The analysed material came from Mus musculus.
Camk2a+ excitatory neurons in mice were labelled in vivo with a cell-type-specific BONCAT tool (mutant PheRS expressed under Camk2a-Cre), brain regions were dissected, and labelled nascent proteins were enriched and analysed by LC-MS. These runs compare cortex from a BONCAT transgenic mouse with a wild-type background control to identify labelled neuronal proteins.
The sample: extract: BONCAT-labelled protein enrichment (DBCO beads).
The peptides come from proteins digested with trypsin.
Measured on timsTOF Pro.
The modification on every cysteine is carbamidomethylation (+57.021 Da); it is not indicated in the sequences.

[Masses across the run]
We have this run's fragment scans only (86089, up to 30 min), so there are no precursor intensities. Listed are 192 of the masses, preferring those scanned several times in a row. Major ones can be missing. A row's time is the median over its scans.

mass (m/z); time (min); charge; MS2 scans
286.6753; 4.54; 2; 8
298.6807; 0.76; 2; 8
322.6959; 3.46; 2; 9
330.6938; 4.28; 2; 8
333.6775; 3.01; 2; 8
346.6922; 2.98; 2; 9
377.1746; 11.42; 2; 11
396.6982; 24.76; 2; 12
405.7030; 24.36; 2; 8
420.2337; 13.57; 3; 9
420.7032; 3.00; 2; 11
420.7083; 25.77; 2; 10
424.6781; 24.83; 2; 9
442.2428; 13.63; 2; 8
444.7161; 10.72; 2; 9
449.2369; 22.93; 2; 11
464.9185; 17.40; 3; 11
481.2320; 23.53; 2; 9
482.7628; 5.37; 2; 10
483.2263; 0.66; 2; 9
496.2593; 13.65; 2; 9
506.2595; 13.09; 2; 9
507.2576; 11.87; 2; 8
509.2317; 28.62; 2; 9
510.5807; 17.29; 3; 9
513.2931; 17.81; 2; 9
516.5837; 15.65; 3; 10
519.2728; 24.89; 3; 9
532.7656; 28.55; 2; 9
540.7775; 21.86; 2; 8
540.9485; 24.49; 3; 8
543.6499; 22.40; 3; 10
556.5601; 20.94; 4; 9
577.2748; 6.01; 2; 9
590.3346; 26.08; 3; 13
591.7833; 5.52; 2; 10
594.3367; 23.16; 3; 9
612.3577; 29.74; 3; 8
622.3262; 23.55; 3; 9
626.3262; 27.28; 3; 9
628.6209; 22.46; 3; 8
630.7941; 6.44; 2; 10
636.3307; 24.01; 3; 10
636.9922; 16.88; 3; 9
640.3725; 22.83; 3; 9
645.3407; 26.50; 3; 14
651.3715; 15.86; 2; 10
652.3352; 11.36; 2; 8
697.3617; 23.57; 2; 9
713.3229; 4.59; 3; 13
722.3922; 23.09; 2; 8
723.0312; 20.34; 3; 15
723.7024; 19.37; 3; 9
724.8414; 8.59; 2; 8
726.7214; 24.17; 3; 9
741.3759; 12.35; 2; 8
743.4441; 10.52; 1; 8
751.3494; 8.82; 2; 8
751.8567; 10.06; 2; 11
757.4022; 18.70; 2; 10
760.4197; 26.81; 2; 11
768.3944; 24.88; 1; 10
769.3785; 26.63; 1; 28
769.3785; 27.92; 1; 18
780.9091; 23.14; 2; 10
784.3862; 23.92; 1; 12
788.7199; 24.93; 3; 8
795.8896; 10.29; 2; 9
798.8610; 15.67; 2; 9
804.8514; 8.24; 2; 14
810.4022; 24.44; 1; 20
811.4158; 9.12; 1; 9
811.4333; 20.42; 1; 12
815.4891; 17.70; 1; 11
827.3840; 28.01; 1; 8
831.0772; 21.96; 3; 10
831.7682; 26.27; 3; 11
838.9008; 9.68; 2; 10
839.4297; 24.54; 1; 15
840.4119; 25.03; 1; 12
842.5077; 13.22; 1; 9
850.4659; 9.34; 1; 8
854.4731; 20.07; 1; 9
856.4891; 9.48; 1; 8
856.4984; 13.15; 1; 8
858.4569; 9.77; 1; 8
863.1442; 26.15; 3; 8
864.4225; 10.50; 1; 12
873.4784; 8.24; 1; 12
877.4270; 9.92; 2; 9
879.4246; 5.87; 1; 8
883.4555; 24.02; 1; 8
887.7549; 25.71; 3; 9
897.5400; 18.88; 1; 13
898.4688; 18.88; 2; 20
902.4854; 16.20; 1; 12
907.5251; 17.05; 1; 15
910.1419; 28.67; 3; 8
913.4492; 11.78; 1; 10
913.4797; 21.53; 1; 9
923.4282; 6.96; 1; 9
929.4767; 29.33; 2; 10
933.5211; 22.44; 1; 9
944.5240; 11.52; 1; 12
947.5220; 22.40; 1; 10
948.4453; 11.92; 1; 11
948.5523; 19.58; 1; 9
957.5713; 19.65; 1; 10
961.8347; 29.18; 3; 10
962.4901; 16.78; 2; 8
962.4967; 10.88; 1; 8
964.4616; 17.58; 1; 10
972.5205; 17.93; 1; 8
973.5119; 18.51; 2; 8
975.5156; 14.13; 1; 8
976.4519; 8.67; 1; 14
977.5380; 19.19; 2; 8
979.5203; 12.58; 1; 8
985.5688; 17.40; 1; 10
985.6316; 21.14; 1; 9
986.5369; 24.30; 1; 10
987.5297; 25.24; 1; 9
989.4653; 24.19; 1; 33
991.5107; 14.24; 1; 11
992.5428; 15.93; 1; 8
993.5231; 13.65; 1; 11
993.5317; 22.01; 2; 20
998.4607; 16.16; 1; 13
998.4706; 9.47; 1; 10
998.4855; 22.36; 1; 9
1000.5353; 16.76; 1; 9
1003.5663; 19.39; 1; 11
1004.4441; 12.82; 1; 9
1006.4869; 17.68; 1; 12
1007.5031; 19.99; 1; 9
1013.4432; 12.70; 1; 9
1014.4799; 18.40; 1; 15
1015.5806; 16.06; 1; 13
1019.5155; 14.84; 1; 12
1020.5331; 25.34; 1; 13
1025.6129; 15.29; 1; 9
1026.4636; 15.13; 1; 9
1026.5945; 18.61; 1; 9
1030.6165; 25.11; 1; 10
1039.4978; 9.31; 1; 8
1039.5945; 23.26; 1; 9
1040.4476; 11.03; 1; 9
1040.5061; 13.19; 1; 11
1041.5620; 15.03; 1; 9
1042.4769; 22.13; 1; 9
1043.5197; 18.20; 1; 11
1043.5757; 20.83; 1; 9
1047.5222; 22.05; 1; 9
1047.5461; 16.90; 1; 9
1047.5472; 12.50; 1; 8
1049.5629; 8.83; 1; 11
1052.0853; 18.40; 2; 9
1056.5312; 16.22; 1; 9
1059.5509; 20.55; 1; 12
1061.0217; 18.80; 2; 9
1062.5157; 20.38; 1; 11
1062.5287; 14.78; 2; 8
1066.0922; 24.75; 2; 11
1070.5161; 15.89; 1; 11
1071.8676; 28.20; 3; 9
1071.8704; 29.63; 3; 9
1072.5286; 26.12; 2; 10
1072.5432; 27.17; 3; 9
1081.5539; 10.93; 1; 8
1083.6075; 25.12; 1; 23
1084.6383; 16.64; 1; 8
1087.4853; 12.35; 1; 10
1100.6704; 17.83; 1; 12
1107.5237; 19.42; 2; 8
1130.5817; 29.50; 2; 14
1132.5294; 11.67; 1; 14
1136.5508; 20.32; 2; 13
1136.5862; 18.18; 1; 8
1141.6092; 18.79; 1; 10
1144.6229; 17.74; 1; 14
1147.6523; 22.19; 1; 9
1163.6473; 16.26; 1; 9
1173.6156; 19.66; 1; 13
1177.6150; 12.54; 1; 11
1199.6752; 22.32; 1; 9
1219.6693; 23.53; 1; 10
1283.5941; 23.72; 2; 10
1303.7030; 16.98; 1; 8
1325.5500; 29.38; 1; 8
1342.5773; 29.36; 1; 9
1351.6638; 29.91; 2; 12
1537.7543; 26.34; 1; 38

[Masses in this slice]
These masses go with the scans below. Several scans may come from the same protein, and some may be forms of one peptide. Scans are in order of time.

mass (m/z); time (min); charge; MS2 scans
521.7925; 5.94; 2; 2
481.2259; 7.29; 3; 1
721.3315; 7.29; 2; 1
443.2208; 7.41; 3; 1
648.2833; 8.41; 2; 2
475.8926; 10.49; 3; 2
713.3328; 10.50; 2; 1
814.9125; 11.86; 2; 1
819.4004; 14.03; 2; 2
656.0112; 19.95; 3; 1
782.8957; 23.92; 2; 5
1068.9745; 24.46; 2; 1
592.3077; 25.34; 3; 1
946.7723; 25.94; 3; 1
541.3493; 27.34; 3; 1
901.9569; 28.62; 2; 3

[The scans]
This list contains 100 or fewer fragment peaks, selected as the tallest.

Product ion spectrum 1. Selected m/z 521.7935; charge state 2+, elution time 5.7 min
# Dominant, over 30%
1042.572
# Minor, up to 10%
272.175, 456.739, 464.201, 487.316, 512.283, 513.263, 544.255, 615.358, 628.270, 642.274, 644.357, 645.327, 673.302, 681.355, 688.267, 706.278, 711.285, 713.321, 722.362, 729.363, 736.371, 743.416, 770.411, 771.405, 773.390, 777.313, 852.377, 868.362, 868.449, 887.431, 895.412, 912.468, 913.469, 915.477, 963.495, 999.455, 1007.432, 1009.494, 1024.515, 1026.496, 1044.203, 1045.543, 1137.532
Peptide: IRQASSQPR (high)
Annotated peaks:
y2+	272.175
y8-NH3++	456.739
y6+	645.327
a7+	743.416
b7+	771.405
y7+	773.390
b8+	868.449
y8-NH3+	912.468
prec+	1042.572

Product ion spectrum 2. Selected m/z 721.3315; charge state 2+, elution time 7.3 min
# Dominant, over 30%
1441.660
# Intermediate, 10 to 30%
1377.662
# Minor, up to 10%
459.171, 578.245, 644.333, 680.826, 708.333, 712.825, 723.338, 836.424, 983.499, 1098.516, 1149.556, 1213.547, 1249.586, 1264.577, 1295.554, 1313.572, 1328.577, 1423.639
Peptide: LDDDFKEM(+15.99)ERK (high)
Annotated peaks:
b4+	459.171
y5-CH4SO+	644.333
y5+	708.333
prec-NH3++	712.825
y6+	836.424
y7+	983.499
y8+	1098.516
y9-CH4SO+	1149.556
y9+	1213.547
y10-CH4SO+	1264.577
b10+	1295.554
y10+	1328.577
prec+	1441.660

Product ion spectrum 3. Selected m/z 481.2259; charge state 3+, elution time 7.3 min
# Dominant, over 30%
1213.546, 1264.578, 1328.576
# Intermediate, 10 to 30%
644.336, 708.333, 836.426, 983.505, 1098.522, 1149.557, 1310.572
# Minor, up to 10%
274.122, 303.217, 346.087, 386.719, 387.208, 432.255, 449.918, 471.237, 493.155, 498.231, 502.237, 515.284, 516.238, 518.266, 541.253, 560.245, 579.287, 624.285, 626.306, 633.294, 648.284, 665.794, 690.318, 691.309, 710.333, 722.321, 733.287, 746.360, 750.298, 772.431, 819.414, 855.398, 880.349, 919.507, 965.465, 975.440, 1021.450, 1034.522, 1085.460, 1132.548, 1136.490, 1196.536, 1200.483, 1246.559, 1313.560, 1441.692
Same neutral mass as scan 2, at another charge and at about the same time. The peaks in common include scan 2's y5+, y6+, y7+, y8+, y9+ and y10+.
Peptide: LDDDFKEM(+15.99)ERK (very high)
Annotated peaks:
y2+	303.217
internal DDD	346.087
y3+	432.255
internal DDDF	493.155
y8-NH3++	541.253
y4+	579.287
y5-CH4SO+	644.336
b10++	648.284
y5-H2O+	690.318
y5-NH3+	691.309
y5+	708.333
y6-CH4SO+	772.431
y6+	836.426
y7+	983.505
y8-CH4SO+	1034.522
y8+	1098.522
y9-CH4SO+	1149.557
y9-NH3+	1196.536
y9+	1213.546
y10-CH4SO+	1264.578
y10-H2O+	1310.572
y10+	1328.576

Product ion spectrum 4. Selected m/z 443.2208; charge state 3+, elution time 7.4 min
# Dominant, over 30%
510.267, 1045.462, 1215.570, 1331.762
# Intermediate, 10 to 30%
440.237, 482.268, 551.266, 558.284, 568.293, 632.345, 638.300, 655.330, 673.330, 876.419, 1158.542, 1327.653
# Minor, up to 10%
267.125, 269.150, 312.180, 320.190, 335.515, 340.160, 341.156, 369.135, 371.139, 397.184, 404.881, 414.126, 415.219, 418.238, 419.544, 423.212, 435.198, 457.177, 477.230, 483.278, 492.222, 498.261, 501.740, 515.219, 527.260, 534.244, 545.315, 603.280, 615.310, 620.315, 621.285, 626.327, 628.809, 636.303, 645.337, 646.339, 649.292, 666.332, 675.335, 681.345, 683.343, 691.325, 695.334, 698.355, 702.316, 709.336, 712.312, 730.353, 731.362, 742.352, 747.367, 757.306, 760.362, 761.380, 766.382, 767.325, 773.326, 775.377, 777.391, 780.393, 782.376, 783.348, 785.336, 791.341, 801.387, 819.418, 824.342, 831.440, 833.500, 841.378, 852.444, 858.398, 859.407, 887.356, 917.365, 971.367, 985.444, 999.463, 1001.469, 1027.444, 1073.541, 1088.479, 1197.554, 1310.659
Peptide: (-17.03)-QRELYSQQHR (very high)
Annotated peaks:
y2+	312.180
b3+	397.184
y3-NH3+	423.212
y3+	440.237
b4+	510.267
y4-NH3+	551.266
y4+	568.293
y5-NH3+	638.300
a5+	645.337
y5+	655.330
b5+	673.330
b6-H2O+	742.352
b6+	760.362
b8-NH3+	999.463
prec+	1327.653

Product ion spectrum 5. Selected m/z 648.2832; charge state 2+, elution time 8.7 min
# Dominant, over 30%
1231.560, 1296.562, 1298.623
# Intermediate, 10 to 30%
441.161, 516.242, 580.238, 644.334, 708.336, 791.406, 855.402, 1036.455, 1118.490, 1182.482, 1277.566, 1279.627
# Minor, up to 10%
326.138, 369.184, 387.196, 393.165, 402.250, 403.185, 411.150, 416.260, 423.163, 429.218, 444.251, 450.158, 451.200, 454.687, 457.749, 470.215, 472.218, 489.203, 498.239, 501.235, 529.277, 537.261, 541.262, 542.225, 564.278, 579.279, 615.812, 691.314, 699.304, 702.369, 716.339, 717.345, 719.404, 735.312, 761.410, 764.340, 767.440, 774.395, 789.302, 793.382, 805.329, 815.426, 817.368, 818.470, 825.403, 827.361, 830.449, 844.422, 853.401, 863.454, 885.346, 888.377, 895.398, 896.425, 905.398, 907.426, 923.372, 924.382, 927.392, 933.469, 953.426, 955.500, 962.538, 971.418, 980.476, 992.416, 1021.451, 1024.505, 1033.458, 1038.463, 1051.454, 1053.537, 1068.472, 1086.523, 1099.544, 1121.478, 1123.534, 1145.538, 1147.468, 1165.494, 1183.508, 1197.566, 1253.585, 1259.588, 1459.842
Peptide: LD(-18.01)DDFKEM(+15.99)ER (low) / LDD(-18.01)DFKEM(+15.99)ER (very low)
Annotated peaks (top candidate):
b3+	326.138
b4+	441.161
y3+	451.200
y4-CH4SO+	516.242
y4+	580.238
y5-NH3+	691.314
b6-NH3+	699.304
y5+	708.336
b6+	716.339
y6-CH4SO+	791.406
b7-H2O+	827.361
y6+	855.402
y7-NH3+	953.426
b8+	992.416
y9-CH4SO+	1118.490
y9+	1182.482

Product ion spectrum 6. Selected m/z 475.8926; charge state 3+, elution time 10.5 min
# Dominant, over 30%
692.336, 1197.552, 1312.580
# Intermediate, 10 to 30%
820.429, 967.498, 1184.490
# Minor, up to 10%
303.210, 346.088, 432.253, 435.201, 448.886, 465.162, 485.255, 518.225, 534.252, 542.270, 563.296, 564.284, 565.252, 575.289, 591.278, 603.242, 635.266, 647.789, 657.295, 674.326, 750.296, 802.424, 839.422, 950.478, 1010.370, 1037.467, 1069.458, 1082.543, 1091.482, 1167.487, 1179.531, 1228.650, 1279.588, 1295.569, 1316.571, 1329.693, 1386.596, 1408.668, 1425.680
Against scan 2, this peptide measures about 15.99 Da lighter. Moved by the same mass: that scan's y5+ to 692.336, y6+ to 820.429, y7+ to 967.498, y9+ to 1197.552, y10+ to 1312.580.
Peptide: LDDDFKEMERK (very high)
Annotated peaks:
y2+	303.210
internal DDD	346.088
y3+	432.253
internal KEME	518.225
y4+	563.296
y10-H2O++	647.789
y5-H2O+	674.326
y5+	692.336
y6-H2O+	802.424
y6+	820.429
y7-NH3+	950.478
y7+	967.498
y9-H2O+	1179.531
y9+	1197.552
y10-NH3+	1295.569
y10+	1312.580

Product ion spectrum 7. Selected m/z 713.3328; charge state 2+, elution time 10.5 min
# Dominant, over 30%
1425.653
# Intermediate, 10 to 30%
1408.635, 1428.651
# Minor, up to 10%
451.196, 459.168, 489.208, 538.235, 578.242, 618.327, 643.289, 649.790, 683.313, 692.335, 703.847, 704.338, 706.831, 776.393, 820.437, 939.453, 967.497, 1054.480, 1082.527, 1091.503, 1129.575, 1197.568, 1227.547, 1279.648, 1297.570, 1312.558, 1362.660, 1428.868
The same neutral mass as scan 6, at another charge and at about the same time. Recurring here: scan 6's y5+, y6+, y7+, y9+ and y10+.
Peptide: LDDDFKEMERK (high)
Annotated peaks:
b4+	459.168
b8-NH3++	489.208
y5+	692.335
prec-H2O++	704.338
y6+	820.437
y7+	967.497
y8+	1082.527
y9+	1197.568
y10+	1312.558
prec+	1425.653

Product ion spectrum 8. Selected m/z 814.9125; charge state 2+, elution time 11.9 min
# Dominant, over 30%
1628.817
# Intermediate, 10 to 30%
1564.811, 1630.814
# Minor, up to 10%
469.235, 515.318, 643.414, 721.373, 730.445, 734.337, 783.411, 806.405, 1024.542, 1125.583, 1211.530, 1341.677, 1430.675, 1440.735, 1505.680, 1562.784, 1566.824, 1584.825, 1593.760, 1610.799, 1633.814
Peptide: STVSETFM(+15.99)SKPSIAK (high)
Annotated peaks:
y5+	515.318
y6+	643.414
y7+	730.445
b7-H2O+	734.337
prec-NH3++	806.405
y9+	1024.542
y10+	1125.583
y12+	1341.677
y13+	1440.735
prec+	1628.817

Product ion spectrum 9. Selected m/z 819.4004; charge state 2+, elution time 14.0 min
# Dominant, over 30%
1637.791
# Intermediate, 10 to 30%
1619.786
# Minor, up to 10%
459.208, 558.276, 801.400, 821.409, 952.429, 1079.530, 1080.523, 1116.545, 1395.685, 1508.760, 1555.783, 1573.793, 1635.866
Peptide: ELSEVKDSLDM(+15.99)EVK (high)
Annotated peaks:
b4+	459.208
b5+	558.276
b7+	801.400
y8+	952.429
y9+	1080.523
b10+	1116.545
y12+	1395.685
y13+	1508.760
prec+	1637.791

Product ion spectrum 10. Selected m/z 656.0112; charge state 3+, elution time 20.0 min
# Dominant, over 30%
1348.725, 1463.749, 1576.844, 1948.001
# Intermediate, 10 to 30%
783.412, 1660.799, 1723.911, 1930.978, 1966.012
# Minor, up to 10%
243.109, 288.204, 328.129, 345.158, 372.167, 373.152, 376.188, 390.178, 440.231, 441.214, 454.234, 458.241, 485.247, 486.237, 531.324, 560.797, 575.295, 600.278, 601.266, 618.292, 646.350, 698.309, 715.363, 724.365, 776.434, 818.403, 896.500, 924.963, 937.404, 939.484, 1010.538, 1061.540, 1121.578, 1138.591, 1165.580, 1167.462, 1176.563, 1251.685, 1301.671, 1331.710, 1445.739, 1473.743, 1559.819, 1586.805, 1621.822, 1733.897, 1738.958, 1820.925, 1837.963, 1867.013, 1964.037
Peptide: QNFIDPLQNLHDKDLR (very high)
Annotated peaks:
b2+	243.109
y2+	288.204
b3-H2O+	372.167
b3-NH3+	373.152
internal FID	376.188
b3+	390.178
y7-NH3++	440.231
b4-H2O+	485.247
b4-NH3+	486.237
y4+	531.324
y9-H2O++	560.797
b5-H2O+	600.278
b5-NH3+	601.266
b5+	618.292
y5+	646.350
b6-NH3+	698.309
y6+	783.412
y7+	896.500
y8+	1010.538
y9-NH3+	1121.578
y9+	1138.591
b10-H2O+	1165.580
y10+	1251.685
y11-NH3+	1331.710
y11+	1348.725
y12-H2O+	1445.739
y12+	1463.749
y13-NH3+	1559.819
y13+	1576.844
b14-H2O+	1660.799
y14+	1723.911
y15-NH3+	1820.925
y15+	1837.963
prec+	1966.012

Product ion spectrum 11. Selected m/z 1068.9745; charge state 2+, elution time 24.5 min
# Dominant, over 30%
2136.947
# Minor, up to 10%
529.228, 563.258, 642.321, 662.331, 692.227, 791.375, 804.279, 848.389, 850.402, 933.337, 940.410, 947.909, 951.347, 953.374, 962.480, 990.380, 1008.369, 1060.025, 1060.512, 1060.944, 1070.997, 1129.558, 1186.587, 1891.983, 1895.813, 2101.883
Peptide: ELGDDCNFGPALGEVGEAMR (high)
Annotated peaks:
y5+	563.258
y6+	662.331
y7+	791.375
b7+	804.279
y8+	848.389
b8-H2O+	933.337
y18++	947.909
b8+	951.347
b9+	1008.369
y11+	1129.558
y12+	1186.587

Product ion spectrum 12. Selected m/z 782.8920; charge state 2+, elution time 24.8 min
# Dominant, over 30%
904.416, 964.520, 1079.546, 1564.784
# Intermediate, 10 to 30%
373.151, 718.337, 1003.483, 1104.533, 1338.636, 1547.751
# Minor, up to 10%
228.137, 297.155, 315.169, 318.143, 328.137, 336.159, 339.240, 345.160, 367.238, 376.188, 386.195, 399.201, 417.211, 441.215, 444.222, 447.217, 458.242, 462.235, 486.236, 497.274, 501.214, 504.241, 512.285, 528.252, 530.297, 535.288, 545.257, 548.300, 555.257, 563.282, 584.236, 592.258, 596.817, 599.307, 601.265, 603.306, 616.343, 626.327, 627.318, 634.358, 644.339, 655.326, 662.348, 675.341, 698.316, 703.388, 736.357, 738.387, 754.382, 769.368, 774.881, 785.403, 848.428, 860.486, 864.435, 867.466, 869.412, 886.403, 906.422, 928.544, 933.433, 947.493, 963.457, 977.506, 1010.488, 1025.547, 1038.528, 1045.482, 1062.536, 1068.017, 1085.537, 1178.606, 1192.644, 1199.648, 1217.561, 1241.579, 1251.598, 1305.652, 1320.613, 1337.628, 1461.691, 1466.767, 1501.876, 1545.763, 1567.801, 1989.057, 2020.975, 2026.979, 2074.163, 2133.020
Peptide: (-17.03)-QNFIDPLQNLHDK (very high)
Annotated peaks:
a3+	345.160
b3+	373.151
internal FID	376.188
y3+	399.201
a4+	458.242
b4+	486.236
y4+	512.285
b5-NH3+	584.236
y10++	596.817
b5+	601.265
y5+	626.327
b6+	698.316
internal PLQNLH	703.388
y6+	754.382
y7+	867.466
y8-NH3+	947.493
y8+	964.520
y9-NH3+	1062.536
y9+	1079.546
y10+	1192.644
prec+	1564.784
Probably mixed in: NISFTVWDVGGQDK (2+), giving b2+ 228.137, b3+ 315.169, b4+ 462.235, y5+ 504.241, b5+ 563.282, b6+ 662.348, y7+ 718.337, b7+ 848.428, y8+ 904.416, b8+ 963.457, y9+ 1003.483, y10+ 1104.533, y11+ 1251.598, y12+ 1338.636

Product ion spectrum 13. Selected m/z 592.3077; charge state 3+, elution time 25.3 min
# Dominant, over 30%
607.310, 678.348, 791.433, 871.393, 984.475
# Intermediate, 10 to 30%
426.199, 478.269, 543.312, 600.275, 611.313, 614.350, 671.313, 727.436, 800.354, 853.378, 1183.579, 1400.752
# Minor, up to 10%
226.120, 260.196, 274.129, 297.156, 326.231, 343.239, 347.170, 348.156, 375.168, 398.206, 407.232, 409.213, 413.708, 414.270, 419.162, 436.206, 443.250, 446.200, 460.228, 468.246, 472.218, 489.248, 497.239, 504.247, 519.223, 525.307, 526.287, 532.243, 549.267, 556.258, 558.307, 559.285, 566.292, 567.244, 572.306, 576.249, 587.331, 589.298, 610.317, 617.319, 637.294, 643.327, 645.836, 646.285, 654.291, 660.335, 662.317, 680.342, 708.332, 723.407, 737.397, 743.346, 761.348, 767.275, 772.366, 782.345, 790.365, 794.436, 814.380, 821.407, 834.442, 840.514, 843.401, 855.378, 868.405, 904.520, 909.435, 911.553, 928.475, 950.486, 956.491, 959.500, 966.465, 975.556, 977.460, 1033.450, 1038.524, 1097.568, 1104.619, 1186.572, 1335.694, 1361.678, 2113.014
Peptide: GPGYPQAEALLAEAM(+15.99)LK (very high)
Annotated peaks:
internal PQ	226.120
y2+	260.196
internal PQA	297.156
a4+	347.170
b4+	375.168
y3+	407.232
y4-CH4SO+	414.270
internal AEAM(+15.99)	419.162
internal PQAE	426.199
internal GYPQ	446.200
b5+	472.218
y4+	478.269
y5-CH4SO+	543.312
y5-H2O+	589.298
b6+	600.275
y5+	607.310
internal PQAEAL	610.317
y6-CH4SO+	614.350
b7-NH3+	654.291
y6-H2O+	660.335
b7+	671.313
y6+	678.348
y7-CH4SO+	727.436
a8+	772.366
b8-H2O+	782.345
y7+	791.433
b8+	800.354
y8-CH4SO+	840.514
a9+	843.401
b9-H2O+	853.378
b9+	871.393
y8+	904.520
y9-CH4SO+	911.553
b10-H2O+	966.465
y9+	975.556
b10+	984.475
b11+	1097.568
y13+	1400.752

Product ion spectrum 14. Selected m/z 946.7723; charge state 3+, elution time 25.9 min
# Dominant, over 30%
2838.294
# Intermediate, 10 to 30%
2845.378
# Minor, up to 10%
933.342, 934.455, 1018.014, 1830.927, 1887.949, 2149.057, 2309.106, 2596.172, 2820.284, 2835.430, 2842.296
Peptide: ELGDDCNFGPALGEVGEAM(+15.99)RELSEVK (low)
Annotated peaks:
b8-H2O+	933.342
y19++	1018.014
y17+	1830.927
y18+	1887.949
y20+	2149.057
y21+	2309.106
y24+	2596.172
prec+	2838.294

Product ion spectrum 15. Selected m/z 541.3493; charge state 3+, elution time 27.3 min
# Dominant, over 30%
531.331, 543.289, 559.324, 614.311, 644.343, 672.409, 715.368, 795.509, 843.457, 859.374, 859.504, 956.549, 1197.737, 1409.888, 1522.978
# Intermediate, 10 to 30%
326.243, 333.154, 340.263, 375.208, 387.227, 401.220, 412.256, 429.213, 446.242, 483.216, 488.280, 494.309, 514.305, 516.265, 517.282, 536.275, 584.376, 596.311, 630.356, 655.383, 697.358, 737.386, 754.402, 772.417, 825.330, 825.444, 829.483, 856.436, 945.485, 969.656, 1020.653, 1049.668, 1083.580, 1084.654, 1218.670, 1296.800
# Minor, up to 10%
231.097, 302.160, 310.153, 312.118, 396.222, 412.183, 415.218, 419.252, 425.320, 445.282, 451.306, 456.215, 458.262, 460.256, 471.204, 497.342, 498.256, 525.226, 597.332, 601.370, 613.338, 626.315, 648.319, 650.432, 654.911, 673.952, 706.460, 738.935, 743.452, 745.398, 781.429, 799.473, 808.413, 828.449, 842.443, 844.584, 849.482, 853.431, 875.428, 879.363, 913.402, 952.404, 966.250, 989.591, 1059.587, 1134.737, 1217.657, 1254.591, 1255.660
Peptide: VLLVLPKPTLIIM(+15.99)R (high)
Annotated peaks:
b3+	326.243
y8++	494.309
y7-CH4SO+	795.509
y7+	859.504
y9-CH4SO+	1020.653
y9+	1084.654
y10+	1197.737
y11+	1296.800
y12+	1409.888
y13+	1522.978

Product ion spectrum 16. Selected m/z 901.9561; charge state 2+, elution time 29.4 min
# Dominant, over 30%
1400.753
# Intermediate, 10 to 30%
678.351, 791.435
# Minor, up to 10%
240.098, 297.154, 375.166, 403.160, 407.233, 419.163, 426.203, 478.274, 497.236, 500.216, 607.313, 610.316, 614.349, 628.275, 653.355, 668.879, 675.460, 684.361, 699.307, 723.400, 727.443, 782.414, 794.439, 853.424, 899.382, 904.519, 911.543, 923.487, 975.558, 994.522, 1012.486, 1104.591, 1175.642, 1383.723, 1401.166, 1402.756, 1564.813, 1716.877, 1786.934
Against scan 13, this peptide measures about 28.00 Da heavier. The peaks in common include that scan's y3+, y4+, y5+, y6+, y7+, y8+, y9+ and y13+. Moved by the same mass: that scan's b4+ to 403.160, b5+ to 500.216, b6+ to 628.275, b7+ to 699.307, b9+ to 899.382.
Peptide: (+27.99)-GPGYPQAEALLAEAM(+15.99)LK (high)
Annotated peaks:
b3+	240.098
internal PQA	297.154
a4+	375.166
b4+	403.160
y3+	407.233
internal AEAM(+15.99)	419.163
y4+	478.274
internal PQAEA	497.236
b5+	500.216
y5+	607.313
y6-CH4SO+	614.349
b6+	628.275
y6+	678.351
b7+	699.307
y14++	782.414
y7+	791.435
b9+	899.382
y8+	904.519
y9+	975.558
b10+	1012.486
y10+	1104.591
y11+	1175.642
y13-NH3+	1383.723
y13+	1400.753

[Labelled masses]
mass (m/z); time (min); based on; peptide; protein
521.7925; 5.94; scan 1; IRQASSQPR; Sh3gl2
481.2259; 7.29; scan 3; LDDDFKEM(+15.99)ERK; Sh3gl2
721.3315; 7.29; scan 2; LDDDFKEM(+15.99)ERK; Sh3gl2
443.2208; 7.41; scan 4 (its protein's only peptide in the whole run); (-17.03)-QRELYSQQHR; Ncoa1 (rests on one peptide)
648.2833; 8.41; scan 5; LD(-18.01)DDFKEM(+15.99)ER (site uncertain); Sh3gl2
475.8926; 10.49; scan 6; LDDDFKEMERK; Sh3gl2
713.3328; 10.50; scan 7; LDDDFKEMERK; Sh3gl2
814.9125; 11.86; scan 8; STVSETFM(+15.99)SKPSIAK; Srgap2
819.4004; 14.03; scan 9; ELSEVKDSLDM(+15.99)EVK; Sh3gl2
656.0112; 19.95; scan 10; QNFIDPLQNLHDKDLR; Sh3gl2
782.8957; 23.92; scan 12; (-17.03)-QNFIDPLQNLHDK; Sh3gl2
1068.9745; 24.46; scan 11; ELGDDCNFGPALGEVGEAMR; Sh3gl2
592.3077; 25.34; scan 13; GPGYPQAEALLAEAM(+15.99)LK; Sh3gl2
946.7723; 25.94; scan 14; ELGDDCNFGPALGEVGEAM(+15.99)RELSEVK (uncertain); Sh3gl2, if the peptide is right
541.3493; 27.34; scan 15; VLLVLPKPTLIIM(+15.99)R; Srgap2
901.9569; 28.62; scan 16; (+27.99)-GPGYPQAEALLAEAM(+15.99)LK; Sh3gl2

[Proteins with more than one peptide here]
- Scans 1, 2, 3, 5, 6, 7, 9, 10, 11, 12, 13 and 16: 8 peptides of Endophilin-A1 (Sh3gl2, Q62420). These scans cover residues 29-39, 83-99, 103-152 and 244-252 of its 352 residues. Scan 14 may belong here too.
- Scans 8 and 15: 2 peptides of SLIT-ROBO Rho GTPase-activating protein 2 (Srgap2, Q91Z67). These scans cover residues 424-438 and 604-617 of its 1071 residues.